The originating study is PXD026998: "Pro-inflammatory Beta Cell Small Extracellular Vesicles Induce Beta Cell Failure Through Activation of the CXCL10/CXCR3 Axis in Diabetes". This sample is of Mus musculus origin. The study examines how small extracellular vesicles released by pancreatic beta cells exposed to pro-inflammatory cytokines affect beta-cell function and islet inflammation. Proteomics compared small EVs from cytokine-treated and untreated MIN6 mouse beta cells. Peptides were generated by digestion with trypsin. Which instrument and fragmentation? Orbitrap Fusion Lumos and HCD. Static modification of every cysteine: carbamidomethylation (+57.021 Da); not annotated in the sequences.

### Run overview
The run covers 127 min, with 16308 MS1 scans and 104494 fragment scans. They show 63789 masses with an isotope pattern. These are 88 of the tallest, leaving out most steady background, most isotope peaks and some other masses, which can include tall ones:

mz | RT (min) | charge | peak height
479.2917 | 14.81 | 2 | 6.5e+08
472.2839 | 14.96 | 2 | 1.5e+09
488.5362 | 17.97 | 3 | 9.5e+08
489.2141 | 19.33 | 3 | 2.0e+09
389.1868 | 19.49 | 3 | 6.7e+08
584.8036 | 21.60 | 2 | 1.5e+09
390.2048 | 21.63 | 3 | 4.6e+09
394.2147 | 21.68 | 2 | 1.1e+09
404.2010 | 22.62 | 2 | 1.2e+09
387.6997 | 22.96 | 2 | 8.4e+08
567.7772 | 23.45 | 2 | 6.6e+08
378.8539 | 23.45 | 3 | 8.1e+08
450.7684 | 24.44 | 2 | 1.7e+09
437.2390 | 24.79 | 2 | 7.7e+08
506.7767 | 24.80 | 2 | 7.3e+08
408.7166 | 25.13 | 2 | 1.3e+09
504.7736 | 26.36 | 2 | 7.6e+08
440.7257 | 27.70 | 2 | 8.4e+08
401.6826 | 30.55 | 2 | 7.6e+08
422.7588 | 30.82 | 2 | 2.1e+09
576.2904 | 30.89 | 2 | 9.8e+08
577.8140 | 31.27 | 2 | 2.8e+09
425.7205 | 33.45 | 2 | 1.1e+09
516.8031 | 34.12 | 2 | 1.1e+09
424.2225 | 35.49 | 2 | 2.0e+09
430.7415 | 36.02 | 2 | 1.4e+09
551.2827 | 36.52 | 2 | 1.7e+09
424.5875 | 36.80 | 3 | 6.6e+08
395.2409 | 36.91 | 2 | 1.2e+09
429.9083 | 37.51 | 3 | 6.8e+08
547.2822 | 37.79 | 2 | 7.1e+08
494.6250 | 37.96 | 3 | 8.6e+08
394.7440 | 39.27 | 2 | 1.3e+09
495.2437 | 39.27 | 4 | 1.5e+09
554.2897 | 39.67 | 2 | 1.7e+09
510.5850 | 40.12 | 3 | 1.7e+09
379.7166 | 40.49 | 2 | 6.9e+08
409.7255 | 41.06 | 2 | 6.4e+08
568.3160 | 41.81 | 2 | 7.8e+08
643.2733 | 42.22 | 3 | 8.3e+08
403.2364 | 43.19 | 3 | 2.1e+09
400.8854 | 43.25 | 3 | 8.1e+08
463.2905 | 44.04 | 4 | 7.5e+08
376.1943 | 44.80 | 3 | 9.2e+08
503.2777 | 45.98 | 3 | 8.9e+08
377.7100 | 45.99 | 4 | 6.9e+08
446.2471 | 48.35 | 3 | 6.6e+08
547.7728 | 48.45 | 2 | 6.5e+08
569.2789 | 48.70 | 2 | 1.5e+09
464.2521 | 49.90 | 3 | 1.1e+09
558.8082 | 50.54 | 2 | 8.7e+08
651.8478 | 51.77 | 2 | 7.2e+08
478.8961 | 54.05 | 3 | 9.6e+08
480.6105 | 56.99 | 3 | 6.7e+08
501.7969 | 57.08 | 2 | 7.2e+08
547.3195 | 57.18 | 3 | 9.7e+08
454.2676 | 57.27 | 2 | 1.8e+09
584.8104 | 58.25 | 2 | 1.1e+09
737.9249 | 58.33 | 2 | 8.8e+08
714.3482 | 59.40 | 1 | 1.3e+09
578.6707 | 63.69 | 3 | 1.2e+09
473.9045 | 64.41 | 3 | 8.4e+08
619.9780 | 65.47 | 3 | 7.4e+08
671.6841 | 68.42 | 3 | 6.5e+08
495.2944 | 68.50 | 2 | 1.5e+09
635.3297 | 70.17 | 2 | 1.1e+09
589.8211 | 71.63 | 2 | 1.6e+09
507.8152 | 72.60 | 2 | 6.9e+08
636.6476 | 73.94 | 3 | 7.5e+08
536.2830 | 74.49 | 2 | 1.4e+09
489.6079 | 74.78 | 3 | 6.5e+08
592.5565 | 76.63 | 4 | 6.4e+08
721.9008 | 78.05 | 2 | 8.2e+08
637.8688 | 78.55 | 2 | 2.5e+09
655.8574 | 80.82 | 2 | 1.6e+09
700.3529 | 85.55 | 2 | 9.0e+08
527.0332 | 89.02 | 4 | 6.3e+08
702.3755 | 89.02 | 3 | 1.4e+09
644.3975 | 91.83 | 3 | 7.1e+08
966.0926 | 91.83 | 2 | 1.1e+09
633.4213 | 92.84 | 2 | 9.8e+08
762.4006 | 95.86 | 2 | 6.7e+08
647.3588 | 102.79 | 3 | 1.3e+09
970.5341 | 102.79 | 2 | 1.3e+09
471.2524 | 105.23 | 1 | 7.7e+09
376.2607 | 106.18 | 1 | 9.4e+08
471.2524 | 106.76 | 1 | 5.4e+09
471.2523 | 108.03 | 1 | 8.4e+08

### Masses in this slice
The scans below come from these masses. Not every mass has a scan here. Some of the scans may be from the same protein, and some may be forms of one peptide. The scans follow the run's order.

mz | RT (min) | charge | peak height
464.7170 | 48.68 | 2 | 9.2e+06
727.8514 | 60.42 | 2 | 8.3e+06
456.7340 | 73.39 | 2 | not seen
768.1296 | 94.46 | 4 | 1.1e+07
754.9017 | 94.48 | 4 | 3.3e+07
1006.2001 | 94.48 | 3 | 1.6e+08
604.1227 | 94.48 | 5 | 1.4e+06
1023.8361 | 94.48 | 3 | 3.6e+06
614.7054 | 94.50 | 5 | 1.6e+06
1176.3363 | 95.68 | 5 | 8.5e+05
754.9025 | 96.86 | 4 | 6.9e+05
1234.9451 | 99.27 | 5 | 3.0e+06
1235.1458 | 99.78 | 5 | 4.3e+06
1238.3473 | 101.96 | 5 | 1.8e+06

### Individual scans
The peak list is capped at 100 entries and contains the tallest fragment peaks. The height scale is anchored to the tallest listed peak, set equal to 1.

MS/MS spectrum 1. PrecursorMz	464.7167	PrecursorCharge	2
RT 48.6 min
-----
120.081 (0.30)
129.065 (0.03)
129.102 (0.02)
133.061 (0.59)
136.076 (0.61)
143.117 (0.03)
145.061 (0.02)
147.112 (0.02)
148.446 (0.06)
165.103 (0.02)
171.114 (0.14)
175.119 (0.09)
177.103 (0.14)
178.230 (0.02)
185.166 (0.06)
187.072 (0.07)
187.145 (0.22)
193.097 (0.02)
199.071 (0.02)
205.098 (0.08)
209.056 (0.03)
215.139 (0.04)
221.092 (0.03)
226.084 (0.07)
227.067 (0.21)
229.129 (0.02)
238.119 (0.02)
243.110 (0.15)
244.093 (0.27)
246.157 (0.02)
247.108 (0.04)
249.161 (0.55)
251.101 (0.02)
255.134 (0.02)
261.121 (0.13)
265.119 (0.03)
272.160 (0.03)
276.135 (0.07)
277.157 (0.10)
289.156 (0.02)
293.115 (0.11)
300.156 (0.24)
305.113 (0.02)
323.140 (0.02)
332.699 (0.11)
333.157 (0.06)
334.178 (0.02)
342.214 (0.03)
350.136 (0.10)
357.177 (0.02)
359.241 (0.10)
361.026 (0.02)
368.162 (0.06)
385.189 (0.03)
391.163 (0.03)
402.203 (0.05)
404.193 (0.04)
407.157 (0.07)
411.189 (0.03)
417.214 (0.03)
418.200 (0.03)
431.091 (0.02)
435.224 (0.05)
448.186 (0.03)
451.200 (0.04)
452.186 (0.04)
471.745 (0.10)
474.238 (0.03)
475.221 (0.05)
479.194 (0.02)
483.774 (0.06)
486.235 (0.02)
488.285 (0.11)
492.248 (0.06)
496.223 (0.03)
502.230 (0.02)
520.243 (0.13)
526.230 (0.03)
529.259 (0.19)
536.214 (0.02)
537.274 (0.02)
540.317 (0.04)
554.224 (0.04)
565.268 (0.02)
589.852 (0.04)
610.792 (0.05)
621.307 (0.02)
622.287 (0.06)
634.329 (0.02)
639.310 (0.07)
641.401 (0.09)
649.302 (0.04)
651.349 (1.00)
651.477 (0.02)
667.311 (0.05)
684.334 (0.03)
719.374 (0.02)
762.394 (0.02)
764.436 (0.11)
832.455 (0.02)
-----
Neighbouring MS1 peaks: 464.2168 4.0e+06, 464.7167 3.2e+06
Proposed peptide: DAGLYTCK via the M+1 peak 30%
Fragment assignments: 147.112 is y1, 684.334 is y5, 187.072 is b2, 244.093 is b3, 357.177 is b4, 520.243 is b5, 129.102 is y1-H2O, 391.163 is y3-NH3, 554.224 is y4-NH3, 667.311 is y5-NH3, 226.084 is b3-H2O, 502.230 is b5-H2O, 492.248 is a5, 136.076 is Imm-Y

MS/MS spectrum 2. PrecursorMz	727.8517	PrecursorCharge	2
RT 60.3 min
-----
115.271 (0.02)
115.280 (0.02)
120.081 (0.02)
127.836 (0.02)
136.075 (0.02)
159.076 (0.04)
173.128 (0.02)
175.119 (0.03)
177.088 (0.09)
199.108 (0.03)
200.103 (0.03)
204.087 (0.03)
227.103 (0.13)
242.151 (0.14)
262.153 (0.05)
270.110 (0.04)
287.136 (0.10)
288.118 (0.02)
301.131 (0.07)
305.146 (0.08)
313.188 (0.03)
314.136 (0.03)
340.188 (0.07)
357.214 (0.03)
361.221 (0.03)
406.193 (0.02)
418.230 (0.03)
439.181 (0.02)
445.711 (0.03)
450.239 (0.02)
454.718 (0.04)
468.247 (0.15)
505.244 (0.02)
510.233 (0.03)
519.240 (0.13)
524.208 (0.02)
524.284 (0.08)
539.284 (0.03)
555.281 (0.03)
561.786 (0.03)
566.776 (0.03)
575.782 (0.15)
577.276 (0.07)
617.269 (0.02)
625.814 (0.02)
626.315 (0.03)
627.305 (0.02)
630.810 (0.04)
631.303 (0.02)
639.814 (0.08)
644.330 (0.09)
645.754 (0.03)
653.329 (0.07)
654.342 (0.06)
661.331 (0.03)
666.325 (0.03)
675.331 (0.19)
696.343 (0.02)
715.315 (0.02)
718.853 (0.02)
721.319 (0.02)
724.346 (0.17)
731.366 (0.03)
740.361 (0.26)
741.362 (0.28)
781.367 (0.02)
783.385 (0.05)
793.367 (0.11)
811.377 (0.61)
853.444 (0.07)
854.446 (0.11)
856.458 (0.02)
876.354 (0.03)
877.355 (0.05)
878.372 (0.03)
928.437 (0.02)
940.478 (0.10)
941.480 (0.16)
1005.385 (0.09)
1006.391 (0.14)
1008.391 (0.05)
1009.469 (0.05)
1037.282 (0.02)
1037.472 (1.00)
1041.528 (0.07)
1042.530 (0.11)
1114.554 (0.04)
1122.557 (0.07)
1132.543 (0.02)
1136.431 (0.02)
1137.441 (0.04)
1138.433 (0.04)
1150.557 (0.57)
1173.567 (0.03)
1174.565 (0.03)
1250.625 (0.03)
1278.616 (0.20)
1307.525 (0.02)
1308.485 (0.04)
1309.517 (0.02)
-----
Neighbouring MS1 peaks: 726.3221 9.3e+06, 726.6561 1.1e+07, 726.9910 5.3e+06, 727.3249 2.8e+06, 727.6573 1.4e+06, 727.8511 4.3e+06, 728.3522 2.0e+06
Proposed peptide: RFGSEFSPELQAS 99%
Fragment assignments: 177.088 is y2, 305.146 is y3, 418.230 is y4, 644.330 is y6, 731.366 is y7, 577.276 is b5, 724.346 is b6, 811.377 is b7, 406.193 is b7^2, 454.718 is b8^2, 1037.472 is b9, 519.240 is b9^2, 1150.557 is b10, 575.782 is b10^2, 1278.616 is b11, 639.814 is b11^2, 675.331 is b12^2, 159.076 is y2-H2O, 287.136 is y3-H2O, 288.118 is y3-NH3, 626.315 is y6-H2O, 627.305 is y6-NH3, 793.367 is b7-H2O, 445.711 is b8-H2O^2, 510.233 is b9-H2O^2, 1132.543 is b10-H2O, 566.776 is b10-H2O^2, 630.810 is b11-H2O^2, 631.303 is b11-NH3^2, 666.325 is b12-H2O^2, 783.385 is a7, 1122.557 is a10, 1250.625 is a11, 718.853 is parent-H2O^2, 199.108 is PE-CO internal, 200.103 is QA internal, 227.103 is PE internal, 242.151 is LQ internal, 313.188 is LQA internal, 314.136 is SPE internal, 340.188 is PEL internal, 468.247 is PELQ internal, 539.284 is PELQA internal, 120.081 is Imm-F

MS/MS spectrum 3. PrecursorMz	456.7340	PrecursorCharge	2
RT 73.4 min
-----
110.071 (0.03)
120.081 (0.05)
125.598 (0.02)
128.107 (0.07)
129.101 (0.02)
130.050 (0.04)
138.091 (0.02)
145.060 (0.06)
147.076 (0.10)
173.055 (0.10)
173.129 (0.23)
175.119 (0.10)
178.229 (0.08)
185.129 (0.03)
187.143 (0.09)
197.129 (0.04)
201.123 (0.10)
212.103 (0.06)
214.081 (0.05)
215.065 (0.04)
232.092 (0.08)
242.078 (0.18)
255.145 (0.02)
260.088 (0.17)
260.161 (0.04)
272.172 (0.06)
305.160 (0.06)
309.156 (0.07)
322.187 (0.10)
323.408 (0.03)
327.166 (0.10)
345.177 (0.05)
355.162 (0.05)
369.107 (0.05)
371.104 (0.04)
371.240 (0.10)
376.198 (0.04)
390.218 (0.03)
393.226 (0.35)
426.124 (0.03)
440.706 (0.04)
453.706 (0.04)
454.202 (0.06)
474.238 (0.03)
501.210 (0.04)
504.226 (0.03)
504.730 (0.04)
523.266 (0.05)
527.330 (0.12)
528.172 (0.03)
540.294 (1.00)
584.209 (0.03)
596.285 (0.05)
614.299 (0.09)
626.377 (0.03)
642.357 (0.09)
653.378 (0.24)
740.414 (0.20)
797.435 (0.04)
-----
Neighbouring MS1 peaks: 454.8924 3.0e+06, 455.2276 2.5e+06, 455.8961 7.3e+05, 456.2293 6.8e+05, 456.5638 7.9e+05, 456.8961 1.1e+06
Proposed peptide: DGSLHLDR 95%
Fragment assignments: 175.119 is y1, 540.294 is y4, 653.378 is y5, 740.414 is y6, 797.435 is y7, 173.055 is b2, 260.088 is b3, 523.266 is y4-NH3, 390.218 is y7-H2O^2, 242.078 is b3-H2O, 355.162 is b4-H2O, 145.060 is a2, 232.092 is a3, 173.129 is SL-CO internal, 201.123 is SL internal, 110.071 is Imm-H

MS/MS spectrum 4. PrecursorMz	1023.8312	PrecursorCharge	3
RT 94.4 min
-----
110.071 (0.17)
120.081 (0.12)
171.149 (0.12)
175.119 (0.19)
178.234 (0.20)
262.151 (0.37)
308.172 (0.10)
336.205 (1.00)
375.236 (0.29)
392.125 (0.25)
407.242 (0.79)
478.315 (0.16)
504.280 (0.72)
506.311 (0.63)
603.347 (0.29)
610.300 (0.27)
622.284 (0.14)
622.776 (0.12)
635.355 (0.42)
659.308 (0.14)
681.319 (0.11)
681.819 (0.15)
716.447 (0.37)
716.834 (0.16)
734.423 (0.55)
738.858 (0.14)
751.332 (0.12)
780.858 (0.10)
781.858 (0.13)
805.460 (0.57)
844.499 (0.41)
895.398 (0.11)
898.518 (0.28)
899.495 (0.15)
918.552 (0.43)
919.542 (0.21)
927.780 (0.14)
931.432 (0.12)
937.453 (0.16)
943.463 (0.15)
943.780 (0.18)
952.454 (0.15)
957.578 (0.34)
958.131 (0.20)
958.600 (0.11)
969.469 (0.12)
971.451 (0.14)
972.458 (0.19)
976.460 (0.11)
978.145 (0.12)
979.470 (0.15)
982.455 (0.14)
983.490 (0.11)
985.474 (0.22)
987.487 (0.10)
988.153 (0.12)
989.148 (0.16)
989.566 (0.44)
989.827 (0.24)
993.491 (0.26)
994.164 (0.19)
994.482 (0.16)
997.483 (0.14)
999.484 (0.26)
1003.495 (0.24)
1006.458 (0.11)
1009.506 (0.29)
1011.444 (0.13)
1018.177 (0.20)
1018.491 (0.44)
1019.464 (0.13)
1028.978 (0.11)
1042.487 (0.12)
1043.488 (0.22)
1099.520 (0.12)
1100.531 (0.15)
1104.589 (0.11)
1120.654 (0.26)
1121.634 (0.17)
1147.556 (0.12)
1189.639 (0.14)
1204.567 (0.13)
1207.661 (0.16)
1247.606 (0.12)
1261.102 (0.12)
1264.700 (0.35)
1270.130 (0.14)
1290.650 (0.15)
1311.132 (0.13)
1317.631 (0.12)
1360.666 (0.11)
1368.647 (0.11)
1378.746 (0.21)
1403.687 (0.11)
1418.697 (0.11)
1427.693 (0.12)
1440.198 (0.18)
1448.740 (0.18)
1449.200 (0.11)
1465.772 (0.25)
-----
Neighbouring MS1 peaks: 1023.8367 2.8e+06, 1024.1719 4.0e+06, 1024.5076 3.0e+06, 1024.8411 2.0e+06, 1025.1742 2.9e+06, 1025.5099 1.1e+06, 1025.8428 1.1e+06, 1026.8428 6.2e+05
Proposed peptide: no confident match

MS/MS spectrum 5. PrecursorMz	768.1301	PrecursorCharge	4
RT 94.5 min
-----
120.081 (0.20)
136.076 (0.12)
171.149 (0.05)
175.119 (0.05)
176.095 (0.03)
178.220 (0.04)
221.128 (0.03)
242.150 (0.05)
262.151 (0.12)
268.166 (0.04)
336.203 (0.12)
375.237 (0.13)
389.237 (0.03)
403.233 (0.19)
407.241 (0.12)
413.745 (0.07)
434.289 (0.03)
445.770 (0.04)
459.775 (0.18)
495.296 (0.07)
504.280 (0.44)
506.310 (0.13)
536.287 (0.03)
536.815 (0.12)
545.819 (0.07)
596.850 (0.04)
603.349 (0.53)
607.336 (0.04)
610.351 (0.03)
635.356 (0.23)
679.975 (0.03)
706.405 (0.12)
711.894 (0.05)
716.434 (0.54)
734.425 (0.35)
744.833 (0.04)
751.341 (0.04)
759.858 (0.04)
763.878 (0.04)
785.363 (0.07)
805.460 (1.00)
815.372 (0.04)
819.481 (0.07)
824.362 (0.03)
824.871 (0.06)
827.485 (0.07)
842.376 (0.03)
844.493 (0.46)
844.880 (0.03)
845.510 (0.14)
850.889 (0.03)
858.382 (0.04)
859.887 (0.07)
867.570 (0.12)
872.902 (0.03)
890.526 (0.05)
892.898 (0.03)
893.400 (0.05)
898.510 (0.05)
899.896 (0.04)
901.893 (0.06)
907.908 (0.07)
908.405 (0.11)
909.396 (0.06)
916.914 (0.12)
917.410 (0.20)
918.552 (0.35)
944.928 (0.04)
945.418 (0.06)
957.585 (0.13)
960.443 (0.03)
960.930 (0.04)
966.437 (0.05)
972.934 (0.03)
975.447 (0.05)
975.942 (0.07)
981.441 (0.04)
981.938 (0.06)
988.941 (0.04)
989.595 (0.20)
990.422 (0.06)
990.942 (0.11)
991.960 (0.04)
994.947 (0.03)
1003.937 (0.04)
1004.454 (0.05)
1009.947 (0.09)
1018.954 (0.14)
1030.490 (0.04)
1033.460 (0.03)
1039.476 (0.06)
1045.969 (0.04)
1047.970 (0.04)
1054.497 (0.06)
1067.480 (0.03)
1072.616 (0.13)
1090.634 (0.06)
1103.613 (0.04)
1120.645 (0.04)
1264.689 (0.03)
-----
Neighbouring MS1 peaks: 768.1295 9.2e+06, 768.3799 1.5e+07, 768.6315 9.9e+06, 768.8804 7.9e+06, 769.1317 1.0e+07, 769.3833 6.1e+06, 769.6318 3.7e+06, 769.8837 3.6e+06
Proposed peptide: VVHAVEVALATFNAESNGSYLQLVEISR, carrying an iron(III) ion in place of three protons (+52.911 Da) at an undetermined site 90%
Fragment assignments: 175.119 is y1, 262.151 is y2, 375.237 is y3, 504.280 is y4, 603.349 is y5, 716.434 is y6, 844.493 is y7, 957.585 is y8, 1120.645 is y9, 1264.689 is y11, 824.362 is y14^2, 859.887 is y15^2, 916.914 is y16^2, 990.422 is y17^2, 336.203 is b3, 407.241 is b4, 506.310 is b5, 635.356 is b6, 734.425 is b7, 805.460 is b8, 403.233 is b8^2, 918.552 is b9, 459.775 is b9^2, 989.595 is b10, 495.296 is b10^2, 1090.634 is b11, 545.819 is b11^2, 711.894 is b14^2, 975.447 is b19^2, 413.745 is y7-H2O^2, 1103.613 is y9-NH3, 815.372 is y14-H2O^2, 850.889 is y15-H2O^2, 907.908 is y16-H2O^2, 908.405 is y16-NH3^2, 981.441 is y17-H2O^2, 981.938 is y17-NH3^2, 1067.480 is y19-H2O^2, 389.237 is b4-H2O, 1072.616 is b11-H2O, 536.815 is b11-H2O^2, 610.351 is b12-H2O^2, 966.437 is b19-H2O^2, 1047.970 is b20-H2O^2, 171.149 is a2, 763.878 is parent-NH3^4, 242.150 is LQ internal, 120.081 is Imm-F, 136.076 is Imm-Y, 824.871 is y14^2 isotope, 917.410 is y16^2 isotope, 975.942 is b19^2 isotope

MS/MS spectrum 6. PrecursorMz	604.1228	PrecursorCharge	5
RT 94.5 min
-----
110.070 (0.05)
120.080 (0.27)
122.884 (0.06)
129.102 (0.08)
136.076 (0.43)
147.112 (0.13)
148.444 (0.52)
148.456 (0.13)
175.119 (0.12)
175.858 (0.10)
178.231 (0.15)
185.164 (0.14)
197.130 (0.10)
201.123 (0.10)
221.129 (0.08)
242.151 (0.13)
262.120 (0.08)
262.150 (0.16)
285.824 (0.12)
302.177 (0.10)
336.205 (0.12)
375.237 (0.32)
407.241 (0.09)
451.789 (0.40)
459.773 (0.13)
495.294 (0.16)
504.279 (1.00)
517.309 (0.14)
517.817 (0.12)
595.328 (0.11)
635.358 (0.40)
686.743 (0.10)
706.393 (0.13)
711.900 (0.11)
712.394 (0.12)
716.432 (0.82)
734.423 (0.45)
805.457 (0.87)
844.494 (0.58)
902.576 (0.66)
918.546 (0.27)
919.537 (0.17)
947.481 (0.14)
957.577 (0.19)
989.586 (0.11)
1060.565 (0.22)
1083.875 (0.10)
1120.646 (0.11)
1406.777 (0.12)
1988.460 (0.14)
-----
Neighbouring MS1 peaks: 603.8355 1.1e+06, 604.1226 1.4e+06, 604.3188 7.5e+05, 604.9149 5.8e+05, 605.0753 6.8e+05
Compared with scan 5, this peptide measures about 52.91 Da lighter. The peaks in common include scan 5's y1, y2, y3, y4, y6, y7, y8 and y9.
Proposed peptide: VVHAVEVALATFNAESNGSYLQLVEISR 99%
Fragment assignments: 175.119 is y1, 262.150 is y2, 375.237 is y3, 504.279 is y4, 302.177 is y5^2, 716.432 is y6, 844.494 is y7, 957.577 is y8, 1120.646 is y9, 336.205 is b3, 407.241 is b4, 635.358 is b6, 734.423 is b7, 805.457 is b8, 918.546 is b9, 459.773 is b9^2, 989.586 is b10, 495.294 is b10^2, 711.900 is b14^2, 595.328 is y10-H2O^2, 201.123 is IS internal, 242.151 is LQ internal, 262.120 is FN internal, 110.070 is Imm-H, 120.080 is Imm-F, 136.076 is Imm-Y

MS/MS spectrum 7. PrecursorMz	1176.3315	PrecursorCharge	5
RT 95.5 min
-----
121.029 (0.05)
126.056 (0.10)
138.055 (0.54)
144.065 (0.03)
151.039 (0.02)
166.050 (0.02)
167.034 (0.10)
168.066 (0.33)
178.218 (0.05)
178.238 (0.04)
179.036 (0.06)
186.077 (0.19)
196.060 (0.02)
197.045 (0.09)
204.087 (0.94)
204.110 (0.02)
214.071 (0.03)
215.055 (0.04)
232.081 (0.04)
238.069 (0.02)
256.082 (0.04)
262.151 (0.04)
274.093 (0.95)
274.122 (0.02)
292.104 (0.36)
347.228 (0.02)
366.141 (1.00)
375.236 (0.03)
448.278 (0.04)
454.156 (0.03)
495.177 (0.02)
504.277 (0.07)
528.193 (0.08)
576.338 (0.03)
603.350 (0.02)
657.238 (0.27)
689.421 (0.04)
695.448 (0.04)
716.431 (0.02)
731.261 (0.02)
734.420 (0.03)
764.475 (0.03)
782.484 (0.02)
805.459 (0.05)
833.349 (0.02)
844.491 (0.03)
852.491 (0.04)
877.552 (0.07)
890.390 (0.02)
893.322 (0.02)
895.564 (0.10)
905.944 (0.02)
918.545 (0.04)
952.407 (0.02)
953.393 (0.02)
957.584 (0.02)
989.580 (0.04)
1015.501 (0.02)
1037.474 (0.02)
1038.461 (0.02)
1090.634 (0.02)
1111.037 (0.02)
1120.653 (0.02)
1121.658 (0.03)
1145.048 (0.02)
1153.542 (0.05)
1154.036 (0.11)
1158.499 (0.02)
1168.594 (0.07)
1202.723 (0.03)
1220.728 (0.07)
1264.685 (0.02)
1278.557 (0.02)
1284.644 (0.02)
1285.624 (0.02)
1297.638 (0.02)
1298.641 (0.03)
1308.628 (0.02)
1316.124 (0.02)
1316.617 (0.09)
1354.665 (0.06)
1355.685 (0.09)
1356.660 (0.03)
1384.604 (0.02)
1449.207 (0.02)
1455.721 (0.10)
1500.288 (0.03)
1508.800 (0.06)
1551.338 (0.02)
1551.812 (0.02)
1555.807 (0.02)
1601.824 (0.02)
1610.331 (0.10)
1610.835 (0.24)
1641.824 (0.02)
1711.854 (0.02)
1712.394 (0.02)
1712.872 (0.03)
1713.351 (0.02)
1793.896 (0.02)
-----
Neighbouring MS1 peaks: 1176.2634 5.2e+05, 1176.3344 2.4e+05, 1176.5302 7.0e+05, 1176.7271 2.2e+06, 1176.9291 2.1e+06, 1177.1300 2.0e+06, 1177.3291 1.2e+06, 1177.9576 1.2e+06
Proposed peptide: VVHAVEVALATFNAESNGSYLQLVEISR with an N-glycan of about 2861 Da, composition not settled 90%
Fragment assignments: 262.151 is y2, 375.236 is y3, 504.277 is y4, 603.350 is y5, 716.431 is y6, 844.491 is y7, 957.584 is y8, 1120.653 is y9, 1264.685 is y11, 734.420 is b7, 805.459 is b8, 918.545 is b9, 989.580 is b10, 1090.634 is b11, 1551.812 is b15, 138.055 is oxonium HexNAc fragment, 144.065 is oxonium HexNAc fragment, 168.066 is oxonium HexNAc-2H2O, 186.077 is oxonium HexNAc-H2O, 204.087 is oxonium HexNAc, 274.093 is oxonium NeuAc-H2O, 292.104 is oxonium NeuAc, 366.141 is oxonium HexHexNAc, 528.193 is oxonium Hex2HexNAc, 657.238 is oxonium HexHexNAcNeuAc, 1508.800 is Y0^2, 1610.331 is Y1^2, 1711.854 is Y2^2, 1121.658 is y9 isotope, 1610.835 is Y1^2 isotope

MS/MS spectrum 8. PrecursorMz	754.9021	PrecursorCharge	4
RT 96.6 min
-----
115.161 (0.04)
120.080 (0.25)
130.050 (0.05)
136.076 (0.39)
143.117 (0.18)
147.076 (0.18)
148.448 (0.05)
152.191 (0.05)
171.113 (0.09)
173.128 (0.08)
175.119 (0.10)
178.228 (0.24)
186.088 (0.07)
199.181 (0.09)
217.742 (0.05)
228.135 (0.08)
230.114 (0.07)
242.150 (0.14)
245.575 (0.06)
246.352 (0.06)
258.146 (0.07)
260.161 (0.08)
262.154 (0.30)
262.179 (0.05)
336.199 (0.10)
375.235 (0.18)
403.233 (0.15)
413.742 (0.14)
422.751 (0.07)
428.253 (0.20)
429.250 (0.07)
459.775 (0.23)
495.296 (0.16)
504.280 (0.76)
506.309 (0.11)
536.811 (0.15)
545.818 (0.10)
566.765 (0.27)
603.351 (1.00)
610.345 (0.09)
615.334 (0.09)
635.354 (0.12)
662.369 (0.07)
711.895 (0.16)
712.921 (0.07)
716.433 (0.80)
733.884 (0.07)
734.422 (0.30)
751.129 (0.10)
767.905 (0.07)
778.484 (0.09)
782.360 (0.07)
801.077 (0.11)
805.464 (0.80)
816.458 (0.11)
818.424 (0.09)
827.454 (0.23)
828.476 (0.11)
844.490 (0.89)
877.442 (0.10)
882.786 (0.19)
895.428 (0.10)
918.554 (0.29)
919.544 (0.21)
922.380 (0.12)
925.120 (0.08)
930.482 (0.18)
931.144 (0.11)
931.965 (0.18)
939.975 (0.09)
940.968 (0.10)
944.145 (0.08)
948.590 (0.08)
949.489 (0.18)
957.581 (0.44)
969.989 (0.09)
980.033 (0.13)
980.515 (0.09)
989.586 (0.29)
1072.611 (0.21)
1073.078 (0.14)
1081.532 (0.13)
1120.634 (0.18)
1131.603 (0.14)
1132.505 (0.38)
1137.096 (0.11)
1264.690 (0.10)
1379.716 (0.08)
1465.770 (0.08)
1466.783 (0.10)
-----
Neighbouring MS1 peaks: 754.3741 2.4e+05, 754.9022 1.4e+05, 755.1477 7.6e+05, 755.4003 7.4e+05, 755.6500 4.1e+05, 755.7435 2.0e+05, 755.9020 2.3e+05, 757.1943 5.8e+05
Same neutral mass as scan 6, in a different charge state, but 2 min later. Recurring here: scan 6's y1, y2, y3, y4, y6, y7, y8 and y9.
Proposed peptide: VVHAVEVALATFNAESNGSYLQLVEISR 99%
Fragment assignments: 175.119 is y1, 262.154 is y2, 375.235 is y3, 504.280 is y4, 603.351 is y5, 716.433 is y6, 844.490 is y7, 422.751 is y7^2, 957.581 is y8, 1120.634 is y9, 1264.690 is y11, 1465.770 is y13, 336.199 is b3, 506.309 is b5, 635.354 is b6, 734.422 is b7, 805.464 is b8, 403.233 is b8^2, 918.554 is b9, 459.775 is b9^2, 989.586 is b10, 495.296 is b10^2, 545.818 is b11^2, 711.895 is b14^2, 827.454 is y7-NH3, 413.742 is y7-H2O^2, 1072.611 is b11-H2O, 536.811 is b11-H2O^2, 610.345 is b12-H2O^2, 767.905 is b15-NH3^2, 939.975 is b19-H2O^2, 143.117 is AV-CO internal, 171.113 is AV internal, 186.088 is NA internal, 242.150 is LQ internal, 120.080 is Imm-F, 136.076 is Imm-Y, 1466.783 is y13 isotope

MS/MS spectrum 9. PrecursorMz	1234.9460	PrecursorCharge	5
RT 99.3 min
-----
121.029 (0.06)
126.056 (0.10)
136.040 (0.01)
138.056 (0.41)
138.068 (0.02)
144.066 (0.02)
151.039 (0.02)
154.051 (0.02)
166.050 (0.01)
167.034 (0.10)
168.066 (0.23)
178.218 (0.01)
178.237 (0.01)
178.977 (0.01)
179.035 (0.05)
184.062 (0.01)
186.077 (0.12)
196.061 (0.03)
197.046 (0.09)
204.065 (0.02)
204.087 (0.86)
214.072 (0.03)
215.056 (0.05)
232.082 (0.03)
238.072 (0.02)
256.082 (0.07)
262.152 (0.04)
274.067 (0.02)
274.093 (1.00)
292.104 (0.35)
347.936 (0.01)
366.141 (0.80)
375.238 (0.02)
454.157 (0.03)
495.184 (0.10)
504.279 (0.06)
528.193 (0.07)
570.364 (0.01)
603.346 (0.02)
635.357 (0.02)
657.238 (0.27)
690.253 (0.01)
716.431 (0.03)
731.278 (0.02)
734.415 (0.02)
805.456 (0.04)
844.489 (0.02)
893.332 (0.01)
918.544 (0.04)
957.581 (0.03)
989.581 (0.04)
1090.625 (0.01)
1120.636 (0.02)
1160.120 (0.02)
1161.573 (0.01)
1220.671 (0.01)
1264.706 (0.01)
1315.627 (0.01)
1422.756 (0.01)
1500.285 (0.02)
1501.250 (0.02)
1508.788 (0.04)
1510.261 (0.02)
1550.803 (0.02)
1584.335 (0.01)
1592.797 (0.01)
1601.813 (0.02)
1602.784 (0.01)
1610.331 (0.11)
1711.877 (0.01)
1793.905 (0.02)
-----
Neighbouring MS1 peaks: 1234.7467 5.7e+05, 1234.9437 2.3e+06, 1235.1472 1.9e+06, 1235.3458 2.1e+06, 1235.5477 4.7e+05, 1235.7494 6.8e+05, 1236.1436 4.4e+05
Proposed peptide: VVHAVEVALATFNAESN[Glycan:HexNAc5Hex6NeuAc4]GSYLQLVEISR via the M+2 peak 90%
Fragment assignments: 262.152 is y2, 375.238 is y3, 504.279 is y4, 603.346 is y5, 716.431 is y6, 844.489 is y7, 957.581 is y8, 1120.636 is y9, 1264.706 is y11, 635.357 is b6, 734.415 is b7, 805.456 is b8, 918.544 is b9, 989.581 is b10, 1090.625 is b11, 1422.756 is b14, 138.056 is oxonium HexNAc fragment, 144.066 is oxonium HexNAc fragment, 168.066 is oxonium HexNAc-2H2O, 186.077 is oxonium HexNAc-H2O, 204.087 is oxonium HexNAc, 274.093 is oxonium NeuAc-H2O, 292.104 is oxonium NeuAc, 366.141 is oxonium HexHexNAc, 528.193 is oxonium Hex2HexNAc, 657.238 is oxonium HexHexNAcNeuAc, 1508.788 is Y0^2, 1610.331 is Y1^2, 1711.877 is Y2^2

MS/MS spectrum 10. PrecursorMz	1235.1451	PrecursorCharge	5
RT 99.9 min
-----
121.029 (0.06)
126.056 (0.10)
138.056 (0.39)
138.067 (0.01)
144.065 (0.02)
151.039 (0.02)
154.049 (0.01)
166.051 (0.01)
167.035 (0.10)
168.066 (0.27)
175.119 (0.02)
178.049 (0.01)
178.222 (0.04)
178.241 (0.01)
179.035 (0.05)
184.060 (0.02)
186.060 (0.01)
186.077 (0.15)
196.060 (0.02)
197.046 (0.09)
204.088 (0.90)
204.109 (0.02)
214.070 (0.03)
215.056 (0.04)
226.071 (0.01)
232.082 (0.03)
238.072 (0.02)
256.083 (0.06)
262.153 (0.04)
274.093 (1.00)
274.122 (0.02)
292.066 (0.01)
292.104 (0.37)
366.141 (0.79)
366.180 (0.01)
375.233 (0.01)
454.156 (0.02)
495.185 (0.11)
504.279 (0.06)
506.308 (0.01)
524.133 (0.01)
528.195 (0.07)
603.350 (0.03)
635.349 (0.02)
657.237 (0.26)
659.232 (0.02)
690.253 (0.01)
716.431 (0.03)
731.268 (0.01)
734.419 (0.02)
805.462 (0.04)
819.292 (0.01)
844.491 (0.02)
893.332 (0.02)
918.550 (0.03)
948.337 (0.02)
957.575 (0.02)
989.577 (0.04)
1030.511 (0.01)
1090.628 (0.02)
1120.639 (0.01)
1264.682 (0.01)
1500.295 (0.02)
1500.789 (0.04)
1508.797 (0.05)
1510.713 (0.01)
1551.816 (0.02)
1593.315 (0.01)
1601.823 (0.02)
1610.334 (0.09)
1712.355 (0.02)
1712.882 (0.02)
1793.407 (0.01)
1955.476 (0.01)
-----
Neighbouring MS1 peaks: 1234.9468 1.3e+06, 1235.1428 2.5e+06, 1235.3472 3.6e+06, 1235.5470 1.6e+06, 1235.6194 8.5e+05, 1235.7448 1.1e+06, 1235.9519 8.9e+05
Proposed peptide: VVHAVEVALATFNAESNGSYLQLVEISR carrying about 3155 Da of N-glycan of unsettled composition 90%
Fragment assignments: 175.119 is y1, 262.153 is y2, 375.233 is y3, 504.279 is y4, 603.350 is y5, 716.431 is y6, 844.491 is y7, 957.575 is y8, 1120.639 is y9, 1264.682 is y11, 506.308 is b5, 635.349 is b6, 734.419 is b7, 805.462 is b8, 918.550 is b9, 989.577 is b10, 1090.628 is b11, 1551.816 is b15, 1030.511 is b20^2, 138.056 is oxonium HexNAc fragment, 144.065 is oxonium HexNAc fragment, 168.066 is oxonium HexNAc-2H2O, 186.077 is oxonium HexNAc-H2O, 204.088 is oxonium HexNAc, 274.093 is oxonium NeuAc-H2O, 292.104 is oxonium NeuAc, 366.141 is oxonium HexHexNAc, 528.195 is oxonium Hex2HexNAc, 657.237 is oxonium HexHexNAcNeuAc, 1508.797 is Y0^2, 1610.334 is Y1^2

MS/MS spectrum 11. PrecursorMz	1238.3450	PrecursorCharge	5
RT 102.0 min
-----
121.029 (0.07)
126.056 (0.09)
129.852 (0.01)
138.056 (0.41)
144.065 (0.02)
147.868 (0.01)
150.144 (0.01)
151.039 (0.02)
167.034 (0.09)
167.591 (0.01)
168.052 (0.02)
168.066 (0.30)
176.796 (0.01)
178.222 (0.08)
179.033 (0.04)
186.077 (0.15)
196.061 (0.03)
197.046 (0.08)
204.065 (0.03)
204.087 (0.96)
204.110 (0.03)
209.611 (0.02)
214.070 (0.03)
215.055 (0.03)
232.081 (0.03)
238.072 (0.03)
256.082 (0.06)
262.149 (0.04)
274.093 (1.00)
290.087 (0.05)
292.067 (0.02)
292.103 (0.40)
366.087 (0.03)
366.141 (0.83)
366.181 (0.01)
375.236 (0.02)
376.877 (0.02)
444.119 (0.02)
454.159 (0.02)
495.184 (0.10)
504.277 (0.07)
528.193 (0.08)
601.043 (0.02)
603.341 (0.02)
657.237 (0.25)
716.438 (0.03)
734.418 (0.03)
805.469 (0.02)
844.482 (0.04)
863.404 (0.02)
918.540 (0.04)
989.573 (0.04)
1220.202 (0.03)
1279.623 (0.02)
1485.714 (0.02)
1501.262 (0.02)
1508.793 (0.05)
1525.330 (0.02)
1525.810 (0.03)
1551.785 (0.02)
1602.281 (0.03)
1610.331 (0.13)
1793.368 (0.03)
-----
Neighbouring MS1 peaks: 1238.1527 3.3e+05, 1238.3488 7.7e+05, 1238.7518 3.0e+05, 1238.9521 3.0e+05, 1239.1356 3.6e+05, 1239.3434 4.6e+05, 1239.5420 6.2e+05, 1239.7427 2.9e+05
Proposed peptide: VVHAVEVALATFNAESNGSYLQLVEISR plus an N-glycan near 3171 Da; its composition is open 90%
Fragment assignments: 262.149 is y2, 375.236 is y3, 504.277 is y4, 603.341 is y5, 716.438 is y6, 844.482 is y7, 734.418 is b7, 805.469 is b8, 918.540 is b9, 989.573 is b10, 138.056 is oxonium HexNAc fragment, 144.065 is oxonium HexNAc fragment, 168.066 is oxonium HexNAc-2H2O, 186.077 is oxonium HexNAc-H2O, 204.087 is oxonium HexNAc, 274.093 is oxonium NeuAc-H2O, 292.103 is oxonium NeuAc, 366.141 is oxonium HexHexNAc, 528.193 is oxonium Hex2HexNAc, 657.237 is oxonium HexHexNAcNeuAc, 1508.793 is Y0^2, 1610.331 is Y1^2

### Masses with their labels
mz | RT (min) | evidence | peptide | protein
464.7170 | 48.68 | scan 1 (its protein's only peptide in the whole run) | DAGLYTCK via the M+1 peak (only a guess) | Hmcn2 (or a close relative), if the peptide is right (rests on one peptide)
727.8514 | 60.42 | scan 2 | RFGSEFSPELQAS | -
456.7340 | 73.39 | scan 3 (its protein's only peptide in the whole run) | DGSLHLDR | Hmcn2 (rests on one peptide)
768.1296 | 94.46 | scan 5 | VVHAVEVALATFNAESNGSYLQLVEISR plus an iron(III) ion in place of three protons (+52.911 Da), site not determined | -
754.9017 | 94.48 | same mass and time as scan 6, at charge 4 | VVHAVEVALATFNAESNGSYLQLVEISR | -
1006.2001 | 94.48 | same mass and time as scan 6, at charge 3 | VVHAVEVALATFNAESNGSYLQLVEISR | -
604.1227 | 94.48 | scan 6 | VVHAVEVALATFNAESNGSYLQLVEISR | -
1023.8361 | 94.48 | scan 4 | unknown | -
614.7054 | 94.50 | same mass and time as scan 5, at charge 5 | VVHAVEVALATFNAESNGSYLQLVEISR with an iron(III) ion in place of three protons (+52.911 Da); the site is not settled | -
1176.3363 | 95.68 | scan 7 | VVHAVEVALATFNAESNGSYLQLVEISR plus an N-glycan near 2861 Da; its composition is open | -
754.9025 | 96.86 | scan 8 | VVHAVEVALATFNAESNGSYLQLVEISR | -
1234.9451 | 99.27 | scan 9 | VVHAVEVALATFNAESN[Glycan:HexNAc5Hex6NeuAc4]GSYLQLVEISR via the M+2 peak | -
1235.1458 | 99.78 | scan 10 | VVHAVEVALATFNAESNGSYLQLVEISR with an N-glycan of about 3155 Da, composition not settled | -
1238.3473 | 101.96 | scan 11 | VVHAVEVALATFNAESNGSYLQLVEISR with an N-glycan of about 3171 Da, composition not settled | -